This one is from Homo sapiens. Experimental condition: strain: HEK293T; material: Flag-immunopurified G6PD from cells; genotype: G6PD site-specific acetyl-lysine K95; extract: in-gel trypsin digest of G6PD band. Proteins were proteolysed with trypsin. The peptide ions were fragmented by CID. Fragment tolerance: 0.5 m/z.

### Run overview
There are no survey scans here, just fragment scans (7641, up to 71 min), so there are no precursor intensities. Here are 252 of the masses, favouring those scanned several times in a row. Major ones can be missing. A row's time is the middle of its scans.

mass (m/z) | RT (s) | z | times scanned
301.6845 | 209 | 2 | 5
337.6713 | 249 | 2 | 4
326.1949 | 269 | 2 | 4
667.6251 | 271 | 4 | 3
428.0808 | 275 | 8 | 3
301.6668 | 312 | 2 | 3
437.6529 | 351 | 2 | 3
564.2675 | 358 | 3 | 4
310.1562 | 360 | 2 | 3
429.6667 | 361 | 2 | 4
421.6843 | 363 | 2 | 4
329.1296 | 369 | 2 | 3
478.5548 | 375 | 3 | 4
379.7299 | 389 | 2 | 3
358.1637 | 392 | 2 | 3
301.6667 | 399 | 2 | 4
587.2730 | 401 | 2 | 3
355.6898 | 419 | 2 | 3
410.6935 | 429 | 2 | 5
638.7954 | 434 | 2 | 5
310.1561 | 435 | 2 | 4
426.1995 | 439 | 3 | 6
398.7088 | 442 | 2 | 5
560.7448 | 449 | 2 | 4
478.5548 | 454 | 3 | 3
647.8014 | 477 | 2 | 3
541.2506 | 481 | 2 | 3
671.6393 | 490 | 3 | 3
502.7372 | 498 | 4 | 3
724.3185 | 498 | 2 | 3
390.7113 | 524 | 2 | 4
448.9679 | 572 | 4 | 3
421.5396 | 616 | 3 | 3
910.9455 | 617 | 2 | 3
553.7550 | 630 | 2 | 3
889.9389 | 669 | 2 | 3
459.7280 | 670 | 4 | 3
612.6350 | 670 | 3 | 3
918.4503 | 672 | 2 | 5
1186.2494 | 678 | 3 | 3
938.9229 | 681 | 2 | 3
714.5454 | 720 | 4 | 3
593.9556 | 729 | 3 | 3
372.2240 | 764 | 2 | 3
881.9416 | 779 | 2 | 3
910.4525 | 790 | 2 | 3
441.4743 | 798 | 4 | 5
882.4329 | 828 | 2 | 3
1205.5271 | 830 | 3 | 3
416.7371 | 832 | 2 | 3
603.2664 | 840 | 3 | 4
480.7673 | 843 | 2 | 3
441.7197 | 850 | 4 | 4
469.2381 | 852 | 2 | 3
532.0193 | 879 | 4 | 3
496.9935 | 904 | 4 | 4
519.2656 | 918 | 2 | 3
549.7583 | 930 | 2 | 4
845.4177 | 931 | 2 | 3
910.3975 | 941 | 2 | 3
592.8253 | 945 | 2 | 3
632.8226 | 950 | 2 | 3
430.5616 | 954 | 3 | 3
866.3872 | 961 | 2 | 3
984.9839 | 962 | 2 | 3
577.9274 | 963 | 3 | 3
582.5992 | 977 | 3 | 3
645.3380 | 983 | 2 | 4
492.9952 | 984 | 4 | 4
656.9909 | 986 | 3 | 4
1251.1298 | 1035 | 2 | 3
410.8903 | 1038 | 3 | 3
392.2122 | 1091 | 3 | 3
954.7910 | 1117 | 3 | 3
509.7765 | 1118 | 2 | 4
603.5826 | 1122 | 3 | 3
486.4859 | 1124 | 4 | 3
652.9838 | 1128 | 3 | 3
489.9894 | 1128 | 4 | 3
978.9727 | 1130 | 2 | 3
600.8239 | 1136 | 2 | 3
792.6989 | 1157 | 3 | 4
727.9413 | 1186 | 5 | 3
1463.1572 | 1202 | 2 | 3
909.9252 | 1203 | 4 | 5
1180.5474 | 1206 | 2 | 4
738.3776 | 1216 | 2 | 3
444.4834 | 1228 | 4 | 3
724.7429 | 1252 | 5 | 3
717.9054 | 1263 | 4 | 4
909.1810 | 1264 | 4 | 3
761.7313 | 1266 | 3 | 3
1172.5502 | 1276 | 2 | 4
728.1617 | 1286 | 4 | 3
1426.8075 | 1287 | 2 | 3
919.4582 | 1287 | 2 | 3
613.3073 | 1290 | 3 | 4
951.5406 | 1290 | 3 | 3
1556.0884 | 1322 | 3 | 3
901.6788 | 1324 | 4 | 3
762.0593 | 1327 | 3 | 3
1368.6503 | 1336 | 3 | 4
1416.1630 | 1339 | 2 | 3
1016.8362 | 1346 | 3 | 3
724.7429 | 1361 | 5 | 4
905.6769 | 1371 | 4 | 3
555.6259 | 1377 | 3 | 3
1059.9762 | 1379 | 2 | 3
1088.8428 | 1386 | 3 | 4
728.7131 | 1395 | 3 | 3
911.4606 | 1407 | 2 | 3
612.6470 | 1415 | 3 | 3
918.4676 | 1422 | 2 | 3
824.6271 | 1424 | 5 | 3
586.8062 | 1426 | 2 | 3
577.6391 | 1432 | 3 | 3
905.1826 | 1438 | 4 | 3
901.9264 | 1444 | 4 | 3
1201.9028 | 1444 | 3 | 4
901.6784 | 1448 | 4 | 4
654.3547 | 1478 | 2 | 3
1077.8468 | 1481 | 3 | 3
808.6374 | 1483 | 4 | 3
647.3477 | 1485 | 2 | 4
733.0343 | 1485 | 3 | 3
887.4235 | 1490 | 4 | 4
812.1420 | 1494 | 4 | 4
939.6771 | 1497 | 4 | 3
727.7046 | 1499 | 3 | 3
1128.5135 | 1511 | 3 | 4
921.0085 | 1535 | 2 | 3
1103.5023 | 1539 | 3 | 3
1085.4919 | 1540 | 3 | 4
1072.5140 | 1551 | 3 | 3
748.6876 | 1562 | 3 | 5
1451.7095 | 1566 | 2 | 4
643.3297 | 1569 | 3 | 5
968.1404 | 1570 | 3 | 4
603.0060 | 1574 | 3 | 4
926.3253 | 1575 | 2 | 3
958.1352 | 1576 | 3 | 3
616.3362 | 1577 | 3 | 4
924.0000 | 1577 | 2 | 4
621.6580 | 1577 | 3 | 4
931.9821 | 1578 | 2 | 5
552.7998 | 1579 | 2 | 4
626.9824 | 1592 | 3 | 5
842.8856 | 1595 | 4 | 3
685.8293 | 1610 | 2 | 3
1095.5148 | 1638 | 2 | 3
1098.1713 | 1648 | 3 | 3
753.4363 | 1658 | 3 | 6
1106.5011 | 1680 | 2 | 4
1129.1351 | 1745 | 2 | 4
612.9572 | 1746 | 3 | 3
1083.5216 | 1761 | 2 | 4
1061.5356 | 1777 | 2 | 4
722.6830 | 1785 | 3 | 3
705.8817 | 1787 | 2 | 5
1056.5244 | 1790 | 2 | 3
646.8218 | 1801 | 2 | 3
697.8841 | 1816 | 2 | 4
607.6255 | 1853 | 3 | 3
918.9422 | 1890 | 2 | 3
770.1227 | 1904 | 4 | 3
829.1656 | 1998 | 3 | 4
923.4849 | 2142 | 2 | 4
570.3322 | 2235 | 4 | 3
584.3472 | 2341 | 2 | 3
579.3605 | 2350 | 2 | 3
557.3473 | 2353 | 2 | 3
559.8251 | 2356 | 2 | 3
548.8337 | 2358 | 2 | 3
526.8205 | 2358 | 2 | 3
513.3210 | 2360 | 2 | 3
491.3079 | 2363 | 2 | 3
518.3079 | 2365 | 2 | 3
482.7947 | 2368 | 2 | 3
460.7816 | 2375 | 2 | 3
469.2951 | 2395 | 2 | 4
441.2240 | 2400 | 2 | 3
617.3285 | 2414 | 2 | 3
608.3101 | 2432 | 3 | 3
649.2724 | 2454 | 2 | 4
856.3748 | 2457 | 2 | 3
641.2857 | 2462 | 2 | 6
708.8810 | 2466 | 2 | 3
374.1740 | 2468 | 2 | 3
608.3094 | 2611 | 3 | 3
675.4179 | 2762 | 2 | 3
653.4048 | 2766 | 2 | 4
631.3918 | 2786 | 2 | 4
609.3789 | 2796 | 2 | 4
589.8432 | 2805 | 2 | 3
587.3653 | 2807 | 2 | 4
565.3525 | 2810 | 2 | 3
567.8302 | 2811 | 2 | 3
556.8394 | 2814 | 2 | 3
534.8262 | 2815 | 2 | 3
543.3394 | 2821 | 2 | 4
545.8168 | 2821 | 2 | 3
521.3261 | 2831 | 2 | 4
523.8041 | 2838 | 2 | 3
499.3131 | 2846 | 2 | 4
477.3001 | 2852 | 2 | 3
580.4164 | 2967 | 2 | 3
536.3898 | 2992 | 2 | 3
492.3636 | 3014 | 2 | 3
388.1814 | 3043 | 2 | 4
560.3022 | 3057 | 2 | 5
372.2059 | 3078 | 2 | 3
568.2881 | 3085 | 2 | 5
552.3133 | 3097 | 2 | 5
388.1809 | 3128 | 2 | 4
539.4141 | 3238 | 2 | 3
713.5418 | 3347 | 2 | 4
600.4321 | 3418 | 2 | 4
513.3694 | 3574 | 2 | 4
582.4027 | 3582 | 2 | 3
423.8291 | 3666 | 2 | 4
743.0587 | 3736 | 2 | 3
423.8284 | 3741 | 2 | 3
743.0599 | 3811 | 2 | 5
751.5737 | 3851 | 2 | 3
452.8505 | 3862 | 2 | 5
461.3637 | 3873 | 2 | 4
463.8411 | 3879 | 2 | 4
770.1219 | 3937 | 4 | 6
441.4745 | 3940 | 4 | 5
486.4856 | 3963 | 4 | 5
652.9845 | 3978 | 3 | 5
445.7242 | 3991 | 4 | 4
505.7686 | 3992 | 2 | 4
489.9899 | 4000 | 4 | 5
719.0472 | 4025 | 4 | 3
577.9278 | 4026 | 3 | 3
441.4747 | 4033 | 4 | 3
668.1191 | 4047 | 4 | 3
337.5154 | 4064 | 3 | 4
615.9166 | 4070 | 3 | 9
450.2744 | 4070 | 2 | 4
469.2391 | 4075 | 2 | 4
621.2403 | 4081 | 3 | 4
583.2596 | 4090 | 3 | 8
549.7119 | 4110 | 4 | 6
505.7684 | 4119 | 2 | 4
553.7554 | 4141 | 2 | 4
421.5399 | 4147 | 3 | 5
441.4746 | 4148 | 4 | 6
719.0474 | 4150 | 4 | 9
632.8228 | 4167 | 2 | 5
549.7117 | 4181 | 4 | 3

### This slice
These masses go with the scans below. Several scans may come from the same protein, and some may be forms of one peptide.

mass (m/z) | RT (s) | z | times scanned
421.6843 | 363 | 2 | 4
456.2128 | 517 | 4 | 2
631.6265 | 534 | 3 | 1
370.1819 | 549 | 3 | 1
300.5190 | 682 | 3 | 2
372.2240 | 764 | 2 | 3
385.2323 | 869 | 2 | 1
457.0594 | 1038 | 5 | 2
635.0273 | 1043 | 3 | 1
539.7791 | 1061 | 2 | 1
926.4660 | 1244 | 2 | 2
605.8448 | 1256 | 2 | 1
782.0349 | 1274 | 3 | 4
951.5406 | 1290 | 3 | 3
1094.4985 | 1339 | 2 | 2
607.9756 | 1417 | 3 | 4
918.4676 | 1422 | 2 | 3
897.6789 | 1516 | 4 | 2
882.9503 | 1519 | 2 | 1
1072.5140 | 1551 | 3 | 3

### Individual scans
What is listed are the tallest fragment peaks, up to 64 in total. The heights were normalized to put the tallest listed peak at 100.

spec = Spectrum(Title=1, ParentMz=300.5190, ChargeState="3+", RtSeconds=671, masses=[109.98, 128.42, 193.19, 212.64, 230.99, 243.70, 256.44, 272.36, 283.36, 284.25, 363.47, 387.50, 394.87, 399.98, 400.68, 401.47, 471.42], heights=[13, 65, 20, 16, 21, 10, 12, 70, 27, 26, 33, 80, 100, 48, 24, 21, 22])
Sequence: VRTTLGPR 0.95
Assigned peaks:
y5^2 or y2 272.36
b7^2 363.47
y7^2 400.68

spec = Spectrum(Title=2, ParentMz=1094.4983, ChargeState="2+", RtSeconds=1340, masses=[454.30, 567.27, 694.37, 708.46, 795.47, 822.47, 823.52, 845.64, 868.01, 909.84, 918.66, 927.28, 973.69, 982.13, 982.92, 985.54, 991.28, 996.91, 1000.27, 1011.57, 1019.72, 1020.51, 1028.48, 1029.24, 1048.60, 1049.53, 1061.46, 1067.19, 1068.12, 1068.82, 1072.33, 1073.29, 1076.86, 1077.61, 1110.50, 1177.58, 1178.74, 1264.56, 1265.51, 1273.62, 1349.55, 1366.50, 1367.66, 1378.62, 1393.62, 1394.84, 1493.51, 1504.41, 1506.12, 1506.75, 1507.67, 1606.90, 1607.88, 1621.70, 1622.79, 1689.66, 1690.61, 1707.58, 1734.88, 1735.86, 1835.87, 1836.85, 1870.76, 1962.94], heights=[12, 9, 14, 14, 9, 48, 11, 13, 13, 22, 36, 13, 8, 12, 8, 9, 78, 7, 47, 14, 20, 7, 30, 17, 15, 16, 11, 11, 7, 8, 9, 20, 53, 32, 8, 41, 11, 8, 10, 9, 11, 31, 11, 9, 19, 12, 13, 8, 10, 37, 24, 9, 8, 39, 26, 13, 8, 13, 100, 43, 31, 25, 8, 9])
Sequence: KPGMFFNPEESELDLTYGN 0.99
Assigned peaks:
y4 454.30
y5 567.27
b6 708.46
y7 795.47
b7 822.47
b7 iso1 823.52
b15^2 868.01
b16^2 918.66
b17^2 1000.27
y9 1011.57
b18^2 1028.48
b9 1048.60
b10 1177.58
b10 iso1 1178.74
b11 1264.56
y12-NH3 1349.55
y12 1366.50
y12 iso1 1367.66
b12 1393.62
b13 1506.75
b13 iso1 1507.67
b14 1621.70
b14 iso1 1622.79
b15 1734.88
b15 iso1 1735.86
b16 1835.87
b16 iso1 1836.85
y17 1962.94

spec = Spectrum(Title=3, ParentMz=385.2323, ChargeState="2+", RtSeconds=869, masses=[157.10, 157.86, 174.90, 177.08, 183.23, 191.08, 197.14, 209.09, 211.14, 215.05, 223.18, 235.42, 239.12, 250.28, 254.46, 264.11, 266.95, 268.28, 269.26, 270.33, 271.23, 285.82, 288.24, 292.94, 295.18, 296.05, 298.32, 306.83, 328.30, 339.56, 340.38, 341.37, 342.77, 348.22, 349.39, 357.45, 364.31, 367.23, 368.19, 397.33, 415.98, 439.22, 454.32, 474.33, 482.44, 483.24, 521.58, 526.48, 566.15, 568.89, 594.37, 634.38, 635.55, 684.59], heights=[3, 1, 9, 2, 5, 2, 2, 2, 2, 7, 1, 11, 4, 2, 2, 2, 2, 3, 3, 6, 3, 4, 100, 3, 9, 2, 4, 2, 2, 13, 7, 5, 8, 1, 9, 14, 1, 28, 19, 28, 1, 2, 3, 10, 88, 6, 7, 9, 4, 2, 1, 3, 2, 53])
Sequence: TVSPPIR 0.50; else other 0.50
Assigned peaks:
y1-H2O 157.10
y1 174.90
b2-H2O 183.23
y2 or b3 288.24
b4-H2O or y3-H2O 367.23
a5 454.32
y4 482.44
y4 iso1 483.24

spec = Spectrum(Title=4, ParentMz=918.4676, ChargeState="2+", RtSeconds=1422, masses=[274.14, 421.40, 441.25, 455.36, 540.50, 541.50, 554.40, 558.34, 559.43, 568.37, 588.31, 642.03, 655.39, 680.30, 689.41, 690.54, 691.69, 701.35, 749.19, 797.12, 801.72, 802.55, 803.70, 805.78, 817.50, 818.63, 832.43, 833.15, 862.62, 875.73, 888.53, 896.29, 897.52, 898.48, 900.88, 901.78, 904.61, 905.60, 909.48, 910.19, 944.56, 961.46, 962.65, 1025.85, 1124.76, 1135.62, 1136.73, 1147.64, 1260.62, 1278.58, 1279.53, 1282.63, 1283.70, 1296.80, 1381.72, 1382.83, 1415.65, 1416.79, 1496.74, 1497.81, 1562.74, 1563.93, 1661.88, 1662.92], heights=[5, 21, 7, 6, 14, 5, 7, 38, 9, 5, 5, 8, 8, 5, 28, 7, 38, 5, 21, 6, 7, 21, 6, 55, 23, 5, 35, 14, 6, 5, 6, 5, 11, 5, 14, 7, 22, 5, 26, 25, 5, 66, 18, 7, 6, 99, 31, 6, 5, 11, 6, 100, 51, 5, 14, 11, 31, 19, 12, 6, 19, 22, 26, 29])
Sequence: LILDVFC[Propionamide]GSQMHFVR 0.90
Assigned peaks:
y2 274.14
y3 421.40
b4 455.36
y4-H2O 540.50
y4-H2O iso1 541.50
b5 554.40
y4 558.34
y4 iso1 559.43
y9^2 568.37
y10^2 642.03
y5 689.41
y5 iso1 690.54
y11^2 691.69
b6 701.35
y12^2 749.19
y13^2 805.78
y6 817.50
y6 iso1 818.63
y7 904.61
y7 iso1 905.60
parent-H2O^2 909.48
y8-NH3 944.56
y8 961.46
y8 iso1 962.65
y9 1135.62
y9 iso1 1136.73
b10 1147.64
b11-H2O 1260.62
b11 1278.58
b11 iso1 1279.53
y10 1282.63
y10 iso1 1283.70
y11 1381.72
y11 iso1 1382.83
b12 1415.65
b12 iso1 1416.79
y12 1496.74
y12 iso1 1497.81
b13 1562.74
b13 iso1 1563.93
b14 1661.88
b14 iso1 1662.92

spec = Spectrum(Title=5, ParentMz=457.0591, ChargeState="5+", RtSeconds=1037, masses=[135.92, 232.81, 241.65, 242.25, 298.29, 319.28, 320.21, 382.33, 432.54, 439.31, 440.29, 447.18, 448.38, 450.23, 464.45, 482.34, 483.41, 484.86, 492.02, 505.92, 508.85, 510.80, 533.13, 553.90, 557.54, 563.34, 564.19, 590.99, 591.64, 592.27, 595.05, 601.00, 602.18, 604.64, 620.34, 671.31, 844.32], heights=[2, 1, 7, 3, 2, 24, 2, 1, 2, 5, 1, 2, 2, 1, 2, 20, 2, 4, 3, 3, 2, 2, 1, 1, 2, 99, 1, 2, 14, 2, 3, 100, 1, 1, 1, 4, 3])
Sequence: LHQIELEKPKPIPYIYGSR 0.99
Assigned peaks:
imm. Y 135.92
y4^2 241.65
y3 319.28
y4 482.34
y4 iso1 483.41
y8^2 484.86
b4 492.02
b14^3 563.34
y15-H2O^3 or y15-NH3^3 591.64
b15^3 601.00
b14^2 844.32

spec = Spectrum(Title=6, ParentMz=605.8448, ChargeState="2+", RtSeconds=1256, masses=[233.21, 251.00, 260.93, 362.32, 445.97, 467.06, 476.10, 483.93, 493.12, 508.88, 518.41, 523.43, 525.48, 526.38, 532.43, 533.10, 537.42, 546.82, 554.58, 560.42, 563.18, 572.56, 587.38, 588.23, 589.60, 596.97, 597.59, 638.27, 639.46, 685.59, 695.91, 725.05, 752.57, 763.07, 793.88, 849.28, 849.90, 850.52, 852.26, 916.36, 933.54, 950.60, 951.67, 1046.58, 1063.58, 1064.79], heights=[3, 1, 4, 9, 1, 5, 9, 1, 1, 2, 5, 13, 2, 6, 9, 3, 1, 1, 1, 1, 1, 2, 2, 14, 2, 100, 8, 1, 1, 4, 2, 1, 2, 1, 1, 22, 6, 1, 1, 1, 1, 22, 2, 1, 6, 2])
Sequence: IFTPLLHQIE 0.99
Assigned peaks:
a2 233.21
b3 362.32
y8^2 or b8^2 476.10
b9-H2O^2 523.43
y4 526.38
b9^2 532.43
parent-H2O^2 596.97
b6 685.59
y7 849.28
y8 or b8 950.60
b9 1063.58

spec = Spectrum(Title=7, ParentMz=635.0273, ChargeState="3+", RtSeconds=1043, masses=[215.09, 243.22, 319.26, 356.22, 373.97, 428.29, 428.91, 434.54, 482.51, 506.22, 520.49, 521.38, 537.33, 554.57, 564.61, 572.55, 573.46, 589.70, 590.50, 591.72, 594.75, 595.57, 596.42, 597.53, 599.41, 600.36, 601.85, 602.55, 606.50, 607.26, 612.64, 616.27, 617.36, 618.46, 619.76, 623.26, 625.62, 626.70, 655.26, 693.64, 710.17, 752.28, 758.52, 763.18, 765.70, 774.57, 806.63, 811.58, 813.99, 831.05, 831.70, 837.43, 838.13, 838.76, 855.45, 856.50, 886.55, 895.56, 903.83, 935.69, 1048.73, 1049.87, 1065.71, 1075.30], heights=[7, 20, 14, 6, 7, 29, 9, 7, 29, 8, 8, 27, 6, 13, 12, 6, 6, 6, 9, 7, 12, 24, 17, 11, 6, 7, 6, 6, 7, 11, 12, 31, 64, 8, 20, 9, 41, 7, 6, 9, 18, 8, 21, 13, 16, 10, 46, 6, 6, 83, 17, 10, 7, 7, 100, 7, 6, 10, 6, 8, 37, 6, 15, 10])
Compared with scan 5, this peptide measures about 378.20 Da lighter. The peaks in common include that scan's y3 and y4. Shifted by that mass, divided by the ion's charge: scan 5's b14^2 to 655.26 (b11^2 here).
Sequence: IELEKPKPIPYIYGSR 0.99
Assigned peaks:
a2 215.09
b2 243.22
y3 319.26
b3 356.22
y7^2 428.29
y4 482.51
y14^3 554.57
b10-H2O^2 564.61
b10^2 573.46
y5 or b5-H2O 595.57
b11^2 655.26
y12^2 710.17
y6 758.52
y13-H2O^2 765.70
y13^2 774.57
y14^2 831.05
y7-H2O 837.43
b7 838.76
y7 855.45
y7 iso1 856.50
y15-H2O^2 886.55
y15^2 895.56
b8 935.69
b9 1048.73
b9 iso1 1049.87
y9 1065.71

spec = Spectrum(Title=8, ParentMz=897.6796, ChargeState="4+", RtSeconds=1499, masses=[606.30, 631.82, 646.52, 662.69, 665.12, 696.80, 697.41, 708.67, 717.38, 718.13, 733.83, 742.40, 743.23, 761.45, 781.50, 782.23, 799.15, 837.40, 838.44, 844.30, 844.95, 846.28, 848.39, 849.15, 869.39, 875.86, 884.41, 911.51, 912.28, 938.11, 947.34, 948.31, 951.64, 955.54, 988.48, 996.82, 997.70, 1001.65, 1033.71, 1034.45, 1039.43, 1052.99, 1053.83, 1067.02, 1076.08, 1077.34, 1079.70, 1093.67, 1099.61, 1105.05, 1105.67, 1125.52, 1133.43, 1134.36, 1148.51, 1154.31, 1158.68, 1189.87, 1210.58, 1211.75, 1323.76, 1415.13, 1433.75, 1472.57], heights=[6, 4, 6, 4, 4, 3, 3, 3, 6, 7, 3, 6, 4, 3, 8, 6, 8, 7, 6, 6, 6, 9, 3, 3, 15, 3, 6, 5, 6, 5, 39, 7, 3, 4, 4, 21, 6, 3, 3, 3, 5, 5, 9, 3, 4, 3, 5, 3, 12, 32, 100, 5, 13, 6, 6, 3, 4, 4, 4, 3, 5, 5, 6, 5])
Sequence: DVMQNHLLQMLC[Carbamidomethyl]LVAMEKPASTNSDDVRDEK 0.99
Assigned peaks:
y6 761.45
b13^2 799.15
y15^2 846.28
y17^2 947.34
y18^2 996.82
y19^2 1052.99
y9 1077.34
b29^3 1105.05
y20^2 1133.43
b10 1210.58
b10 iso1 1211.75
b11 1323.76
y13 1433.75

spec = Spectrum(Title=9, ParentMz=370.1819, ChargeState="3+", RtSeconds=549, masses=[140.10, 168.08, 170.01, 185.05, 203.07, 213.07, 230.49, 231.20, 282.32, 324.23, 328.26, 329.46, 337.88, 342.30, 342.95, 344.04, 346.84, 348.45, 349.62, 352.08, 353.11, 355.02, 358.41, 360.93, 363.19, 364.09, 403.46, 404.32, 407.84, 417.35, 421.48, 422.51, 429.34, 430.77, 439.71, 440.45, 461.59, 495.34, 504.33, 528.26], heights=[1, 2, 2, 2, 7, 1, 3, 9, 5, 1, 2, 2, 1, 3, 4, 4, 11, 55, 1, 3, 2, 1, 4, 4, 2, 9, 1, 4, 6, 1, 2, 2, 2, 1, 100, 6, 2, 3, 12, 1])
Sequence: TEADELM[Oxidation]KR 0.99
Assigned peaks:
a2 203.07
b2 231.20
y4^2 282.32
y5^2 346.84
parent-H2O^3 364.09
y7^2 439.71
y8^2 504.33

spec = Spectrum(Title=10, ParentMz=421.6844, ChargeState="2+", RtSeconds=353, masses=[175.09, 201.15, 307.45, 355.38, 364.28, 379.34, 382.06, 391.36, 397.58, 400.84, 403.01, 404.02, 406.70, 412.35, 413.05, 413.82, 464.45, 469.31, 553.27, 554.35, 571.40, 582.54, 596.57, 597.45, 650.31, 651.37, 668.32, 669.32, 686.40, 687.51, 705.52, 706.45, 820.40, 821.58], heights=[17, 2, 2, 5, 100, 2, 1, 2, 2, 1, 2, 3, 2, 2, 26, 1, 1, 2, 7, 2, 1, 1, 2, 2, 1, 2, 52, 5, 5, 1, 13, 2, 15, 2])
Sequence: SSDGSYAR 0.95
Assigned peaks:
b2 or y1 175.09
y5 553.27
y5 iso1 554.35
y6 668.32
y6 iso1 669.32

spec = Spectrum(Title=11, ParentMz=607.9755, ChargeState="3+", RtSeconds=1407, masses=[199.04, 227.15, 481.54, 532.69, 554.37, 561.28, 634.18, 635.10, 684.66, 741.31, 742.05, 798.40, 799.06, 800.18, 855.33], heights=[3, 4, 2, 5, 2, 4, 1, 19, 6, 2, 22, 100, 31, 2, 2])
Against scan 4, this peptide measures about 14.02 Da lighter. The peaks in common include scan 4's b5. Shifted by that mass, divided by the ion's charge: that scan's y9^2 to 561.28, y10^2 to 635.10, y11^2 to 684.66, y12^2 to 742.05, y13^2 to 798.40.
Sequence: LILDVFC[Carbamidomethyl]GSQMHFVR 0.99
Assigned peaks:
a2 199.04
b2 227.15
y8^2 481.54
y13^3 532.69
b5 554.37
y9^2 561.28
y10^2 635.10
y11^2 684.66
y12^2 742.05
y13^2 798.40
y14^2 855.33

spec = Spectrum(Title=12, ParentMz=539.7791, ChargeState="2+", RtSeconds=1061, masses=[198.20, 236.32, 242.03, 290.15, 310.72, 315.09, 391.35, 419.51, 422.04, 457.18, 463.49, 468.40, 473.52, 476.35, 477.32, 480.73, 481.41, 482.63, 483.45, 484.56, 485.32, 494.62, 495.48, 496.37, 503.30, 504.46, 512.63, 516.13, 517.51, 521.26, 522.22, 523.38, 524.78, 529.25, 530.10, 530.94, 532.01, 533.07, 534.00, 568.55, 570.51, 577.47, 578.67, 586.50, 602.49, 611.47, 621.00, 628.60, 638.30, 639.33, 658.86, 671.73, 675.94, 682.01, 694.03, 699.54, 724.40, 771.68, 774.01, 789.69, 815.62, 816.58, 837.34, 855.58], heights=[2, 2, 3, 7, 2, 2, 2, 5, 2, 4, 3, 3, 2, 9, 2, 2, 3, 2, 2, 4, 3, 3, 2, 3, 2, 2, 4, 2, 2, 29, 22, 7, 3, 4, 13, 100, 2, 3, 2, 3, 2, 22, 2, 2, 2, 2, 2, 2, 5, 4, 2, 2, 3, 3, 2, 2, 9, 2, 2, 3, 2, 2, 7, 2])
Sequence: FDDGIKLDR 0.35; else other 0.65
Assigned peaks:
y2 290.15
b5-H2O 530.10
parent-H2O^2 530.94
y7 816.58

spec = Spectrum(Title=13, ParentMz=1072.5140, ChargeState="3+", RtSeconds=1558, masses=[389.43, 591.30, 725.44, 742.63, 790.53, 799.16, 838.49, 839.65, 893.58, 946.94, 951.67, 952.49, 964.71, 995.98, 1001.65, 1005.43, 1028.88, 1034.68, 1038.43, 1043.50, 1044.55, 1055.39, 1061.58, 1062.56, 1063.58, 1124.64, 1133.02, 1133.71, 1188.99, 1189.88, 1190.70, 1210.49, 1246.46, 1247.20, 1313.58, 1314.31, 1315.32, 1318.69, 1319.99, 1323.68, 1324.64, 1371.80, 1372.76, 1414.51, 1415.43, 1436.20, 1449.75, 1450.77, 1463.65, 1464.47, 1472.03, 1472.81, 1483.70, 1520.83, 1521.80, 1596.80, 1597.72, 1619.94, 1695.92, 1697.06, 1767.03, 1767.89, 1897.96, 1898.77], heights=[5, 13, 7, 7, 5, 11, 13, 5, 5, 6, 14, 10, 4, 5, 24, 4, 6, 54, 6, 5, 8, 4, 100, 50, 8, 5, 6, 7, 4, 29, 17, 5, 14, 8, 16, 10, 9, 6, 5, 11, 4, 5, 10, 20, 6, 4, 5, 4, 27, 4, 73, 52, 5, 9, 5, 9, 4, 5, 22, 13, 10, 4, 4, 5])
Compared with scan 8, the neutral mass is about 372.17 Da lighter. Recurring here: that scan's b10, b11 and b13^2. Shifted by that mass, divided by the ion's charge: that scan's y6 to 389.43 (y3 here), y13 to 1061.58 (y10 here), y20^2 to 946.94 (y17^2 here).
Sequence: DVMQNHLLQMLC[Carbamidomethyl]LVAMEKPASTNSDDVR 0.99
Assigned peaks:
y3 389.43
y5 591.30
b6 725.44
b12^2 742.63
b13^2 799.16
b7 838.49
b7 iso1 839.65
y8 893.58
y17^2 946.94
b8 951.67
b8 iso1 952.49
y9 964.71
y26^3 1001.65
y10-H2O 1043.50
y10-NH3 1044.55
y10 1061.58
y10 iso1 1062.56
y20^2 1133.02
y21^2 or y11 1189.88
b10 1210.49
y22^2 1246.46
b22-H2O^2 1247.20
b23^2 1313.58
y12 1318.69
b11 1323.68
b11 iso1 1324.64
y24^2 1371.80
b25^2 1414.51
y13 1449.75
y13 iso1 1450.77
b26^2 1472.03
b12 1483.70
y14 1520.83
y14 iso1 1521.80
b13 1596.80
b13 iso1 1597.72
y15 1619.94
b14 1695.92
b14 iso1 1697.06
b15 1767.03
b15 iso1 1767.89
b16 1897.96
b16 iso1 1898.77

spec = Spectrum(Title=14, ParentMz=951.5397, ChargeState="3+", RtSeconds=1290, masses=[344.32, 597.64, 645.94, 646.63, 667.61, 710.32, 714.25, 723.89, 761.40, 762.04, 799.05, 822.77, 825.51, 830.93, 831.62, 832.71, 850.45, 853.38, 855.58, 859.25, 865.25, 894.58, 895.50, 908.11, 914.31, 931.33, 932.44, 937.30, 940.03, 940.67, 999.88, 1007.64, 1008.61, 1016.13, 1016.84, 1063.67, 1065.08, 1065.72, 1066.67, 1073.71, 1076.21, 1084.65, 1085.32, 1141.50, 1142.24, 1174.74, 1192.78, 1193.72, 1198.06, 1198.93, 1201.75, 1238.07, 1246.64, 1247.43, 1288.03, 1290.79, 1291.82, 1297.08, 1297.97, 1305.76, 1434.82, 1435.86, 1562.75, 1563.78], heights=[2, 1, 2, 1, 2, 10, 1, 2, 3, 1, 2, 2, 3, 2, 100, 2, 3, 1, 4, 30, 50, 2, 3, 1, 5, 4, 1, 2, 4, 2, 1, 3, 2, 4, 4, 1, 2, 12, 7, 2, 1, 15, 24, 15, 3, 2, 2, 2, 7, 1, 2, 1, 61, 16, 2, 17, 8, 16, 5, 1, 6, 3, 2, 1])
Against scan 7, this peptide measures about 949.54 Da heavier. The peaks in common include scan 7's y7, y9, y12^2 and y15^2. Shifted by that mass: that scan's b2 to 1192.78 (b10 here).
Sequence: IFTPLLHQIELEKPKPIPYIYGSR 0.99
Assigned peaks:
y12^2 710.32
y19^3 761.40
y20^3 799.05
y7 855.58
y22^3 865.25
y15^2 895.50
y17^2 1016.13
y9 1065.72
y9 iso1 1066.67
y18^2 1084.65
y19^2 1141.50
b10 1192.78
y20^2 1198.06
y21^2 1246.64
y11 1290.79
y11 iso1 1291.82
y22^2 1297.08
b12 1434.82
b12 iso1 1435.86

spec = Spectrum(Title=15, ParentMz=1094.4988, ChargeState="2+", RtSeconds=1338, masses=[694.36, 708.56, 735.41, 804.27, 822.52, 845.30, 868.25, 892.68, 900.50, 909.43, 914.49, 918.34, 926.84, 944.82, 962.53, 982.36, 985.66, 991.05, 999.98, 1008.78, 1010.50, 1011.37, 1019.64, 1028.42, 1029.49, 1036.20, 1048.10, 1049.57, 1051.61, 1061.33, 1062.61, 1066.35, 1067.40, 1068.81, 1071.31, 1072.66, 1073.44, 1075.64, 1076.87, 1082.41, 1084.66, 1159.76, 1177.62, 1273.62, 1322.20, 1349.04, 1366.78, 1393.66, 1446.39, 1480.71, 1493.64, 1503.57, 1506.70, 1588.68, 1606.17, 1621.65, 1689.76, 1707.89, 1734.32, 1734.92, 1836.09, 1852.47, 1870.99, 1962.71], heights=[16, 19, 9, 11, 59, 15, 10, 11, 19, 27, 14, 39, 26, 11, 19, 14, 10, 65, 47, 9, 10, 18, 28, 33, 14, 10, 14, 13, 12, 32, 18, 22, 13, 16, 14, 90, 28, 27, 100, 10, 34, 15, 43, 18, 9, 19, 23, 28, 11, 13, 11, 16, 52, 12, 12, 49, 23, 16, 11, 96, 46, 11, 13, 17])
Same precursor as scan 2 and at about the same time. Shared peaks include that scan's b14, b15, b15^2, b16, b17^2, y9, y12 and y17.
Sequence: KPGMFFNPEESELDLTYGN 0.99
Assigned peaks:
b6 708.56
b7 822.52
b15^2 868.25
b17^2 999.98
y9 1011.37
b10-H2O 1159.76
b10 1177.62
y12 1366.78
b12 1393.66
y13 1480.71
b13 1506.70
b14 1621.65
b15 1734.92
b16 1836.09
y17 1962.71

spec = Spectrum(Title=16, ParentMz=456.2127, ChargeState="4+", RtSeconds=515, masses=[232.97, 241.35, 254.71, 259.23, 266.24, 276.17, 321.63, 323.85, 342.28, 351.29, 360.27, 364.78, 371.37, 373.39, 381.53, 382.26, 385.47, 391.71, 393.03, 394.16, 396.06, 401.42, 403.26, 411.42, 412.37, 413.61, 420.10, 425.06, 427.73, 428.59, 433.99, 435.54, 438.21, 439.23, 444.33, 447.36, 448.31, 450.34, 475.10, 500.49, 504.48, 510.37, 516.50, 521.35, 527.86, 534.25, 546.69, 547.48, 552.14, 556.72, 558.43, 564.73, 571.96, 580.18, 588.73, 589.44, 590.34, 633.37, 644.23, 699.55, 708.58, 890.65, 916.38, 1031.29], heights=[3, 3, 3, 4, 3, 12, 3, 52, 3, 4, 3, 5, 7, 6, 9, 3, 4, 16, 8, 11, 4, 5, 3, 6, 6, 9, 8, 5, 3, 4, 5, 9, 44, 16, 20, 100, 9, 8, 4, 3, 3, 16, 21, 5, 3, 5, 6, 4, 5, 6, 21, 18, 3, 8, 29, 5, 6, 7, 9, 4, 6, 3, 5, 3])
Sequence: MEKPASTNSDDVRDEK 0.99
Assigned peaks:
y2 276.17
y5^2 323.85
y6^2 381.53
b14^3 516.50
b11-NH3^2 or b11-H2O^2 580.18
b11^2 588.73
y11^2 633.37
b6 644.23

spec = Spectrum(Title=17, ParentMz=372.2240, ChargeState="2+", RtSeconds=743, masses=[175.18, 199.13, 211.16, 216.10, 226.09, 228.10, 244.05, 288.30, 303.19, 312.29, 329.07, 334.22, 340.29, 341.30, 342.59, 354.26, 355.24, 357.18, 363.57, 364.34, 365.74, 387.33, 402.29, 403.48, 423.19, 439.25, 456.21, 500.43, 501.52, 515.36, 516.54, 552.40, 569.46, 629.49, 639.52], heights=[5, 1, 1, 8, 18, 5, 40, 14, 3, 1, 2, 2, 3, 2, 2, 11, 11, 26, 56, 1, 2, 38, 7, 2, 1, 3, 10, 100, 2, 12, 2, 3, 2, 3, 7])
Sequence: AVGEVLR 0.65; else DAVAVIR 0.25
Assigned peaks (top candidate):
y1 175.18
b3 228.10
y2 288.30
b4 357.18
parent-H2O^2 363.57
y3 387.33
b5 456.21

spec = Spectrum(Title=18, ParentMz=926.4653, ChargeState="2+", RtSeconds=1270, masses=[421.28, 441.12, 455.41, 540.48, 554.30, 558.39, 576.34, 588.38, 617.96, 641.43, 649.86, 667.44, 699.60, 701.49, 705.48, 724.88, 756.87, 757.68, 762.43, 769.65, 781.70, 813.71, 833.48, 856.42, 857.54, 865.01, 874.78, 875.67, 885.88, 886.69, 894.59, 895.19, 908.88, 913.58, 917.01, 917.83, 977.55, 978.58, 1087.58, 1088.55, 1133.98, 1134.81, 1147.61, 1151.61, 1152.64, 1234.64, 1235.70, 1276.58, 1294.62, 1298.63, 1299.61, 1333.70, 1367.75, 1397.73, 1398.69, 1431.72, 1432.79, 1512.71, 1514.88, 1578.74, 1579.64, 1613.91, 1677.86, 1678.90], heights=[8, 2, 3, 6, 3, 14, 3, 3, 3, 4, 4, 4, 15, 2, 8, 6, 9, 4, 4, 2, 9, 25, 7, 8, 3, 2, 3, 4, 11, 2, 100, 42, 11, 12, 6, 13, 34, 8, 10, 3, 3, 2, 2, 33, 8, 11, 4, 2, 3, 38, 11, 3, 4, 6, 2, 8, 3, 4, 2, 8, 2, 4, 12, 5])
Compared with scan 4, this peptide measures about 16.00 Da heavier. The peaks in common include scan 4's b4, b5, b6, b10, y3 and y4. Shifted by that mass: scan 4's b11 to 1294.62, b12 to 1431.72, b13 to 1578.74, b14 to 1677.86, y5 to 705.48.
Sequence: LILDVFC[Propionamide]GSQM[Oxidation]HFVR 0.90
Assigned peaks:
y3 421.28
b4 455.41
b5 554.30
y4 558.39
y9^2 576.34
y10^2 649.86
y11^2 699.60
b6 701.49
y5 705.48
y12^2 756.87
y13^2 813.71
y6 833.48
parent-H2O^2 917.83
y8 977.55
y8 iso1 978.58
b10 1147.61
y9 1151.61
y9 iso1 1152.64
b11-H2O 1276.58
b11 1294.62
y10 1298.63
y10 iso1 1299.61
y11 1397.73
y11 iso1 1398.69
b12 1431.72
b12 iso1 1432.79
y12 1512.71
b13 1578.74
b13 iso1 1579.64
b14 1677.86
b14 iso1 1678.90

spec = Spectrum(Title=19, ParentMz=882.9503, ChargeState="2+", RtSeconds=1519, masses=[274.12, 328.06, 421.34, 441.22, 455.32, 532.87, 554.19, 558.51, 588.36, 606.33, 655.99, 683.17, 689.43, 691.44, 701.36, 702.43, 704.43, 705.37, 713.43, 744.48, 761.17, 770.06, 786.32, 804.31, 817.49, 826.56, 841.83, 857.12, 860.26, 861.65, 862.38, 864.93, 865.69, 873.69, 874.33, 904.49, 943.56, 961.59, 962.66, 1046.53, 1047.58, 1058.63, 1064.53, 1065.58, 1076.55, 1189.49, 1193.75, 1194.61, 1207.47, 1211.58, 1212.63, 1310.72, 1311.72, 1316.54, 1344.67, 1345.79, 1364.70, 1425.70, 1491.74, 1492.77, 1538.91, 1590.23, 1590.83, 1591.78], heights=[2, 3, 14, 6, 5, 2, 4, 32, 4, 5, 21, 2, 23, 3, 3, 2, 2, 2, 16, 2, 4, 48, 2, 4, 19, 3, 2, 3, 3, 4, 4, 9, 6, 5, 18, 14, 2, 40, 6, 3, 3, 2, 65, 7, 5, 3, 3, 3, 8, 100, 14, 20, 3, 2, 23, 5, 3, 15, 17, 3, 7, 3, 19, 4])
Against scan 11, the neutral mass is about 57.02 Da lighter. Shifted by that mass, divided by the ion's charge: scan 11's y9^2 to 532.87, y10^2 to 606.33, y11^2 to 655.99, y12^2 to 713.43, y13^2 to 770.06.
Sequence: LILDVFCGSQMHFVR 0.99
Assigned peaks:
y2 274.12
y3 421.34
b4 455.32
y9^2 532.87
y4 558.51
y10^2 606.33
y11^2 655.99
y5 689.43
b6 701.36
y12^2 713.43
y13^2 770.06
y6 817.49
y14^2 826.56
b8 861.65
parent-H2O^2 874.33
y7 904.49
y8-H2O 943.56
y8 961.59
y8 iso1 962.66
y9-H2O 1046.53
b10-H2O 1058.63
y9 1064.53
y9 iso1 1065.58
b10 1076.55
y10-NH3 1194.61
b11 1207.47
y10 1211.58
y10 iso1 1212.63
y11 1310.72
y11 iso1 1311.72
b12 1344.67
b12 iso1 1345.79
y12 1425.70
b13 1491.74
b13 iso1 1492.77
y13 1538.91
b14 1590.83
b14 iso1 1591.78

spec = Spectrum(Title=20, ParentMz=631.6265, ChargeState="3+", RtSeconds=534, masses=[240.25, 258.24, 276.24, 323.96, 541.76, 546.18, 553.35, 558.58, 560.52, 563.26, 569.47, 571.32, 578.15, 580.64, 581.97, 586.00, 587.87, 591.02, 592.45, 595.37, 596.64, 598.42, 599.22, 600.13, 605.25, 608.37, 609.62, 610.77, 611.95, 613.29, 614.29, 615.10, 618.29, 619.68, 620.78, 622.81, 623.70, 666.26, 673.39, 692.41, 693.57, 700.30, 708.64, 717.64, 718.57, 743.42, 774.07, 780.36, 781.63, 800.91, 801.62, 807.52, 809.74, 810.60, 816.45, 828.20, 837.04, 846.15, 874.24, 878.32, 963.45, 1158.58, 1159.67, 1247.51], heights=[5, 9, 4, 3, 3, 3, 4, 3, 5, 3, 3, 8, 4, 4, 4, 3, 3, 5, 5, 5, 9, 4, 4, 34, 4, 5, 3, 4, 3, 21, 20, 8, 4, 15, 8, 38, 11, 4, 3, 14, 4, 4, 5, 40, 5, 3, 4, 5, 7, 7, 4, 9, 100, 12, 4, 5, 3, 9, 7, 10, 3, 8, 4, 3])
Sequence: AMEKPASTNSDDVRDEK 0.99
Assigned peaks:
y2-H2O 258.24
y2 276.24
y13^2 717.64
y14^2 781.63
b15^2 809.74
b8 816.45
y15^2 846.15
y8 963.45
b12 1247.51

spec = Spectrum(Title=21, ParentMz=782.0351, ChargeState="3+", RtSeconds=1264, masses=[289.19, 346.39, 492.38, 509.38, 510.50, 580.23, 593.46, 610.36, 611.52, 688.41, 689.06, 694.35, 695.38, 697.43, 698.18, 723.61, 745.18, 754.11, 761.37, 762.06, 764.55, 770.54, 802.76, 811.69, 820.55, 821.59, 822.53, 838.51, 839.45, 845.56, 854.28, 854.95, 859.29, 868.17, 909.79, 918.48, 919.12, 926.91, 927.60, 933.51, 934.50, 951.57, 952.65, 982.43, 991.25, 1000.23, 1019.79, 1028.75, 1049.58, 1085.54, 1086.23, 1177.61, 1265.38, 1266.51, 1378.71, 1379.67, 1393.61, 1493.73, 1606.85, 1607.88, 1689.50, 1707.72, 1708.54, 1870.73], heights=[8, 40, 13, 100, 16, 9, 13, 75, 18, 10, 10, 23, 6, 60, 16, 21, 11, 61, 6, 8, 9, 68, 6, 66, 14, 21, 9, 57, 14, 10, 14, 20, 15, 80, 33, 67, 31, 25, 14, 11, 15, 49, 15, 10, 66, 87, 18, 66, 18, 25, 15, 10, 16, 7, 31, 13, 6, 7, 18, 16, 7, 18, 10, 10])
Compared with scan 15, the neutral mass is about 156.10 Da heavier. Recurring here: scan 15's b10, b12, b15^2 and b17^2.
Sequence: KPGMFFNPEESELDLTYGNR 0.99
Assigned peaks:
y2 289.19
y3 346.39
y4-NH3 492.38
y4 509.38
y4 iso1 510.50
y5 610.36
y5 iso1 611.52
b12-H2O^2 688.41
b12^2 697.43
y6 723.61
b13-H2O^2 745.18
b13^2 754.11
y13^2 762.06
b14^2 811.69
y7-H2O 820.55
y7 838.51
y7 iso1 839.45
b15^2 868.17
b16-H2O^2 909.79
b16^2 918.48
y8-H2O 933.51
y8-NH3 934.50
y8 951.57
y8 iso1 952.65
b17-H2O^2 991.25
b17^2 1000.23
b18-H2O^2 1019.79
b18^2 1028.75
b19^2 1085.54
b10 1177.61
b12 1393.61

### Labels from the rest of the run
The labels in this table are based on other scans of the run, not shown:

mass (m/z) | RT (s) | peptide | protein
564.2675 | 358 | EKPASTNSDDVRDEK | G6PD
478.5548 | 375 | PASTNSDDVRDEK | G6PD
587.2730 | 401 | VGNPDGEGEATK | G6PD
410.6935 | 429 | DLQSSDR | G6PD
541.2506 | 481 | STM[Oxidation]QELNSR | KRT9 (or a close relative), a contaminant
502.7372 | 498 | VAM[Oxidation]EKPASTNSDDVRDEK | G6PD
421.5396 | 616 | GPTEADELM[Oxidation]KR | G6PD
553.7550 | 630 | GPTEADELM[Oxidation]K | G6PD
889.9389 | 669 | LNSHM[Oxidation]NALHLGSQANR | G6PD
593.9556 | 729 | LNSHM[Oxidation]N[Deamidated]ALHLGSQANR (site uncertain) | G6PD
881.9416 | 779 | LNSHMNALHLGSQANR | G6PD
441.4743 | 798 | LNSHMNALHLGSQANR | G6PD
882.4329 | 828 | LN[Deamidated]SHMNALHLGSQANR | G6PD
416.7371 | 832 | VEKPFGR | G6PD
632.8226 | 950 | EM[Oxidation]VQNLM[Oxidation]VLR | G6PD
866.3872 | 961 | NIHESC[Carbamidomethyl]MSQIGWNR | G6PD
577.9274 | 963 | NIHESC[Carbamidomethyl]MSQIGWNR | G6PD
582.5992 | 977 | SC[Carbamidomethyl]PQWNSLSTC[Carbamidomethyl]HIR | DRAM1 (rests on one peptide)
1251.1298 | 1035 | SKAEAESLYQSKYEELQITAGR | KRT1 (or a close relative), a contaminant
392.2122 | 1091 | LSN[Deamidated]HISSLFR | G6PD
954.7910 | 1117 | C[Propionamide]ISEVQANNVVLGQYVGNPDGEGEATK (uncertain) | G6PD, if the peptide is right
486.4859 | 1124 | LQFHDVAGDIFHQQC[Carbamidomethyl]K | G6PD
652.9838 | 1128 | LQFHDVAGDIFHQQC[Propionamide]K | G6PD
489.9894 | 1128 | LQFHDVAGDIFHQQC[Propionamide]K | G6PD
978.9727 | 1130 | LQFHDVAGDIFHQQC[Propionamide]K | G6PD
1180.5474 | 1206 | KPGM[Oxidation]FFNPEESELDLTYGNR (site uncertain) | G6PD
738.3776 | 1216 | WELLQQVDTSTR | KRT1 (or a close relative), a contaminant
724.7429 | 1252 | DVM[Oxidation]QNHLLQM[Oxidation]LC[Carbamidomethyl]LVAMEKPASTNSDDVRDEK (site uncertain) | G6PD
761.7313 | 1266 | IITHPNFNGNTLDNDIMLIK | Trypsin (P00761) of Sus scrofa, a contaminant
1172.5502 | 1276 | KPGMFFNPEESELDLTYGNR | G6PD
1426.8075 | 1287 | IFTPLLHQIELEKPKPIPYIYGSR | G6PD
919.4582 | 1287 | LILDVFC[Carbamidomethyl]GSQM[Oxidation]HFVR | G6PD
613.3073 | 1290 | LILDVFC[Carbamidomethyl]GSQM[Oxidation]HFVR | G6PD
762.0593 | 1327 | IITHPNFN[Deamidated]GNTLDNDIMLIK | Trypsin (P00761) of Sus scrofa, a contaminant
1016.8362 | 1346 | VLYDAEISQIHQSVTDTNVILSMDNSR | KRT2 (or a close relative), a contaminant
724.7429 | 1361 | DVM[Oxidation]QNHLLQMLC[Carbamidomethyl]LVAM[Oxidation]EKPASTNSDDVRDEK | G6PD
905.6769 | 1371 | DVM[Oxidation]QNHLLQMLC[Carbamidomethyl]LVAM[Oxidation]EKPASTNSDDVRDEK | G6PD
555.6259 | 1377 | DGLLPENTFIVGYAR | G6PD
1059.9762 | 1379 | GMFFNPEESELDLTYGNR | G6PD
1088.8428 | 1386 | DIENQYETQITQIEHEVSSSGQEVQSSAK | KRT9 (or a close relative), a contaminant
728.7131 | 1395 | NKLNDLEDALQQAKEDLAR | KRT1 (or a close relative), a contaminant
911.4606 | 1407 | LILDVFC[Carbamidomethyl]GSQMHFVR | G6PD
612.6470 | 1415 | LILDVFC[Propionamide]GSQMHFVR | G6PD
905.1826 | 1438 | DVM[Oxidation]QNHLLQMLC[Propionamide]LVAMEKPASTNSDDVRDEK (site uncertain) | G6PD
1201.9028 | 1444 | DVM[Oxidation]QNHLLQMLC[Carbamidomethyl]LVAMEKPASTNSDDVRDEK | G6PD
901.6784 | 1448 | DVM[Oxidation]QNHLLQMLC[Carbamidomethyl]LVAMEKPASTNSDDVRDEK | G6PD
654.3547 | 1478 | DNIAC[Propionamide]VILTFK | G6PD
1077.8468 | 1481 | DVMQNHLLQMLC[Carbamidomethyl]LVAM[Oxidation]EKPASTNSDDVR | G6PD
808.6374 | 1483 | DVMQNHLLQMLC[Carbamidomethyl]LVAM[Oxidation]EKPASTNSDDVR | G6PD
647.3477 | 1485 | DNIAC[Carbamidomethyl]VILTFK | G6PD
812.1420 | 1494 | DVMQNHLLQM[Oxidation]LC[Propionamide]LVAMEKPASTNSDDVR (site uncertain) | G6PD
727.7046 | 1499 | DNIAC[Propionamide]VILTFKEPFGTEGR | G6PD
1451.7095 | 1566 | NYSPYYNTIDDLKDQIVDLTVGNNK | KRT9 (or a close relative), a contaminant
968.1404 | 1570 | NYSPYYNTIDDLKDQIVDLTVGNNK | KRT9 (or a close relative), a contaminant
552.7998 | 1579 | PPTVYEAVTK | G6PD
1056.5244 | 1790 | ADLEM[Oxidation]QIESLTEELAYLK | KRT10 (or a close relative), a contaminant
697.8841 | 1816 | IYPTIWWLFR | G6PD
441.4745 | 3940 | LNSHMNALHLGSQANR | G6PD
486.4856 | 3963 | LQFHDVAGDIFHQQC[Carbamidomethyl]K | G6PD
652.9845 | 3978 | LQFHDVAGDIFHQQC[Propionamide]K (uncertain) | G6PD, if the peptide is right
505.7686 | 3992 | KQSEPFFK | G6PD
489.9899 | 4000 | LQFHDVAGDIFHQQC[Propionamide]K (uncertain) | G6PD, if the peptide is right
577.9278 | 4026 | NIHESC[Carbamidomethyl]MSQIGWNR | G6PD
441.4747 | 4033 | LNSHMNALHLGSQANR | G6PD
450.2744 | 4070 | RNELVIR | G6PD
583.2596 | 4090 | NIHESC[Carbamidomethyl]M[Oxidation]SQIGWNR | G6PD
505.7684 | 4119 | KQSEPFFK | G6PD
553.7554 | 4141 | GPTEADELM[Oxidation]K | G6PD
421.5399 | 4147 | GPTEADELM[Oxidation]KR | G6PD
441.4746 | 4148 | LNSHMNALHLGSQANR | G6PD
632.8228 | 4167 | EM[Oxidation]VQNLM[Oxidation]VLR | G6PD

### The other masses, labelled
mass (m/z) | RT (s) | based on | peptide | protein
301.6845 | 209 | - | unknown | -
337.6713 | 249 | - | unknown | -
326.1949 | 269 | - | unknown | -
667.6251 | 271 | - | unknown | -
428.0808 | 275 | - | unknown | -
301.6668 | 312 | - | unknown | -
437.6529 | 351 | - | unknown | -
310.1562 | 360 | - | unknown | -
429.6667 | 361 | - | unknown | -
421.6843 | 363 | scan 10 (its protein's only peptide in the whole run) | SSDGSYAR | ZNF12 (or a close relative) (rests on one peptide)
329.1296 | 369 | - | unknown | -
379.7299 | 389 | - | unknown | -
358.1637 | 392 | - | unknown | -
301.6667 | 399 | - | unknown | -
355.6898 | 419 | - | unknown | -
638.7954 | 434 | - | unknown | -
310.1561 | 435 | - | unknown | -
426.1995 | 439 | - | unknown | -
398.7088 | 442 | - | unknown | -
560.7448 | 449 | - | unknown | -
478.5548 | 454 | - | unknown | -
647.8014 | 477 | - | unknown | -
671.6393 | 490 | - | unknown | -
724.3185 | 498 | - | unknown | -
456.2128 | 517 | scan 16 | MEKPASTNSDDVRDEK | G6PD
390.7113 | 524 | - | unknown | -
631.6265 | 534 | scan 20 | AMEKPASTNSDDVRDEK | G6PD
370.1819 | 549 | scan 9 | TEADELM[Oxidation]KR | G6PD
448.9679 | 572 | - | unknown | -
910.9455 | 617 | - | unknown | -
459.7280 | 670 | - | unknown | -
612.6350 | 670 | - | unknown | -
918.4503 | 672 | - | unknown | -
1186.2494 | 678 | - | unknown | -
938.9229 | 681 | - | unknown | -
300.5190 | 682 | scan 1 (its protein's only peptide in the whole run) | VRTTLGPR | CCT7 (rests on one peptide)
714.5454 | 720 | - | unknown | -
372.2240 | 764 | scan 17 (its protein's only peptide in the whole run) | AVGEVLR (uncertain) | ATG2B, if the peptide is right (rests on one peptide)
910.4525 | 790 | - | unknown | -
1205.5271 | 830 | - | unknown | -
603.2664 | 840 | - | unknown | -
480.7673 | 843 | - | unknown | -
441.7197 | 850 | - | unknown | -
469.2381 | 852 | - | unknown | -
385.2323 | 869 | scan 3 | TVSPPIR (uncertain) | -
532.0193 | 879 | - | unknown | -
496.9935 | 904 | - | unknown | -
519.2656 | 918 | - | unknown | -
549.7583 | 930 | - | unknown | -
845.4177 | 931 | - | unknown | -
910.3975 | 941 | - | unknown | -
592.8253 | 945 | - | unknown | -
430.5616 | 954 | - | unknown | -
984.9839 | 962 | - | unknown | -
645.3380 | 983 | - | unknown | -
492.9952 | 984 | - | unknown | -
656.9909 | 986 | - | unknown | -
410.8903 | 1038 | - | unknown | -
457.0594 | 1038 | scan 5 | LHQIELEKPKPIPYIYGSR | G6PD
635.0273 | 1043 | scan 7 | IELEKPKPIPYIYGSR | G6PD
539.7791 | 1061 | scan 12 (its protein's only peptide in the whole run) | FDDGIKLDR (only a guess) | TGS1, if the peptide is right (rests on one peptide)
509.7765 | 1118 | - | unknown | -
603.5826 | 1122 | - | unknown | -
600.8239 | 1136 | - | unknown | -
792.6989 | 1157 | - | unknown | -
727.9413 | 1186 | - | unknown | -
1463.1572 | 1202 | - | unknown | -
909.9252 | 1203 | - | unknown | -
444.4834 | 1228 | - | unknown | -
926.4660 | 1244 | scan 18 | LILDVFC[Propionamide]GSQM[Oxidation]HFVR | G6PD
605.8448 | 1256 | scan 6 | IFTPLLHQIE | G6PD
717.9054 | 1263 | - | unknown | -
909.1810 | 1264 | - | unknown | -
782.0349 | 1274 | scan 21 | KPGMFFNPEESELDLTYGNR | G6PD
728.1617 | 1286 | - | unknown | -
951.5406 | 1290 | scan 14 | IFTPLLHQIELEKPKPIPYIYGSR | G6PD
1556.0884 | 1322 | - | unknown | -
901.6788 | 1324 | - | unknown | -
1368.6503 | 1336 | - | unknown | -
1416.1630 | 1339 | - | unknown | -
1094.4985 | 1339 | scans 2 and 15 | KPGMFFNPEESELDLTYGN | G6PD
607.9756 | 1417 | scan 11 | LILDVFC[Carbamidomethyl]GSQMHFVR | G6PD
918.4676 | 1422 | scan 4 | LILDVFC[Propionamide]GSQMHFVR | G6PD
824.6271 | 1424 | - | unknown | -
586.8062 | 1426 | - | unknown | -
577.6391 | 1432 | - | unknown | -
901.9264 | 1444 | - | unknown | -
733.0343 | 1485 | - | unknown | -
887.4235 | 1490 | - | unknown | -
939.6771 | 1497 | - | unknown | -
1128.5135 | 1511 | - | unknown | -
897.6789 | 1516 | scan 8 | DVMQNHLLQMLC[Carbamidomethyl]LVAMEKPASTNSDDVRDEK | G6PD
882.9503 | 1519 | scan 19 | LILDVFCGSQMHFVR | G6PD
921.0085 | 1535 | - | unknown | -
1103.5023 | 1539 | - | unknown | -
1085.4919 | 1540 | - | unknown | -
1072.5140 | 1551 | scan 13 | DVMQNHLLQMLC[Carbamidomethyl]LVAMEKPASTNSDDVR | G6PD
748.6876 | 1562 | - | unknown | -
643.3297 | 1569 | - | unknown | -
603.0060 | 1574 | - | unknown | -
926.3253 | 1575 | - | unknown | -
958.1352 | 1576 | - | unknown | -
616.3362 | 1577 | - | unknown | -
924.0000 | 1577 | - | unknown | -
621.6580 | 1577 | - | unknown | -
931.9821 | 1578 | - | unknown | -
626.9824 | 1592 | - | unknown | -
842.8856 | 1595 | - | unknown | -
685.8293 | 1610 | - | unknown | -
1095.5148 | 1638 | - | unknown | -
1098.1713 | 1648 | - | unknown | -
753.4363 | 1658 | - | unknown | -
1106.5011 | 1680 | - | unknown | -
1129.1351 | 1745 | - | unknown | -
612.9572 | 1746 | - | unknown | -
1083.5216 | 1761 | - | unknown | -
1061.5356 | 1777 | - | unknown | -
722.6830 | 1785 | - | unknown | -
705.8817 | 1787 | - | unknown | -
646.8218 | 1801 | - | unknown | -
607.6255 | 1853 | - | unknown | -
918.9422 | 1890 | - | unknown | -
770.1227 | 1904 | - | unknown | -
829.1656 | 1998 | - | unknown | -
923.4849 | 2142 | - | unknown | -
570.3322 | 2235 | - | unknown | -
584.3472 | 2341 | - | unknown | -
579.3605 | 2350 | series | probably a PEG-type polymer or detergent, in a series with steps of C2H4O | -
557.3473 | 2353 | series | probably a PEG-type polymer or detergent, in a series with steps of C2H4O | -
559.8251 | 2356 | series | probably a PEG-type polymer or detergent, in a series with steps of C2H4O | -
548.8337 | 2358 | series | probably a PEG-type polymer or detergent, in a series with steps of C2H4O | -
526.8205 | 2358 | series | probably a PEG-type polymer or detergent, in a series with steps of C2H4O | -
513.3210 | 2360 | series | probably a PEG-type polymer or detergent, in a series with steps of C2H4O | -
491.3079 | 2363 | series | probably a PEG-type polymer or detergent, in a series with steps of C2H4O | -
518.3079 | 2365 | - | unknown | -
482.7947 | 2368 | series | probably a PEG-type polymer or detergent, in a series with steps of C2H4O | -
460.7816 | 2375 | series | probably a PEG-type polymer or detergent, in a series with steps of C2H4O | -
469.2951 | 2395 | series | probably a PEG-type polymer or detergent, in a series with steps of C2H4O | -
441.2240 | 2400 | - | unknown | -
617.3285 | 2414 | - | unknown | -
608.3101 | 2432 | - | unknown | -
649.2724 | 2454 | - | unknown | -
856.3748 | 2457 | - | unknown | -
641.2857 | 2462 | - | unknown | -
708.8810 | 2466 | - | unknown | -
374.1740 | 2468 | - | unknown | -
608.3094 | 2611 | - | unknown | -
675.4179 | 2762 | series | probably a PEG-type polymer or detergent, in a series with steps of C2H4O | -
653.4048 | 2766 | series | probably a PEG-type polymer or detergent, in a series with steps of C2H4O | -
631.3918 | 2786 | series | probably a PEG-type polymer or detergent, in a series with steps of C2H4O | -
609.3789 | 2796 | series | probably a PEG-type polymer or detergent, in a series with steps of C2H4O | -
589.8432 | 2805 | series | probably a PEG-type polymer or detergent, in a series with steps of C2H4O | -
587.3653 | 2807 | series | probably a PEG-type polymer or detergent, in a series with steps of C2H4O | -
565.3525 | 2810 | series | probably a PEG-type polymer or detergent, in a series with steps of C2H4O | -
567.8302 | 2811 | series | probably a PEG-type polymer or detergent, in a series with steps of C2H4O | -
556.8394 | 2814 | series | probably a PEG-type polymer or detergent, in a series with steps of C2H4O | -
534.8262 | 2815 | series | probably a PEG-type polymer or detergent, in a series with steps of C2H4O | -
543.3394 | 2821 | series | probably a PEG-type polymer or detergent, in a series with steps of C2H4O | -
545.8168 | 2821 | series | probably a PEG-type polymer or detergent, in a series with steps of C2H4O | -
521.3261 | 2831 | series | probably a PEG-type polymer or detergent, in a series with steps of C2H4O | -
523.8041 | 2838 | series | probably a PEG-type polymer or detergent, in a series with steps of C2H4O | -
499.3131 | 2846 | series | probably a PEG-type polymer or detergent, in a series with steps of C2H4O | -
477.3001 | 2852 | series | probably a PEG-type polymer or detergent, in a series with steps of C2H4O | -
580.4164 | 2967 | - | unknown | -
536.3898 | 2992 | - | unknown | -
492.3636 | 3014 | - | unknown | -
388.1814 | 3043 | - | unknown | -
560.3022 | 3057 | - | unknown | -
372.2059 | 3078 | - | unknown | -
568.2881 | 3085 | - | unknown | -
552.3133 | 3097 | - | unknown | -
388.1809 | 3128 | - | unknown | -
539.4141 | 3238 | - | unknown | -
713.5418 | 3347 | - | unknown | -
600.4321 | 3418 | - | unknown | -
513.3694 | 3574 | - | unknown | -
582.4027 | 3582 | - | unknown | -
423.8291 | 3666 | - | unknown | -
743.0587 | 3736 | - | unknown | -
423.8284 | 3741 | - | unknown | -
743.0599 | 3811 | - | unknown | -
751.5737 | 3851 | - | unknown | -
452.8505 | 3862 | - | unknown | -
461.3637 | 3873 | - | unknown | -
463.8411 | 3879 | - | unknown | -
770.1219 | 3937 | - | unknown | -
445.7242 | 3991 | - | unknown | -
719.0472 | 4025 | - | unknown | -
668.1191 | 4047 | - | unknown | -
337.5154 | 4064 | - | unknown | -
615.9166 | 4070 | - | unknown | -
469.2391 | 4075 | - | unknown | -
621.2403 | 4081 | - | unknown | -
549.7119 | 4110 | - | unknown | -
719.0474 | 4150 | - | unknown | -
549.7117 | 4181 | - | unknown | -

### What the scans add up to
- Scans 2, 4, 5, 6, 7, 8, 9, 11, 13, 14, 15, 16, 18, 19, 20 and 21: 12 peptides of Glucose-6-phosphate 1-dehydrogenase (G6PD, P11413). These scans cover residues 258-288, 408-427, 440-454, 464-487 and 490-498 of its 515 residues.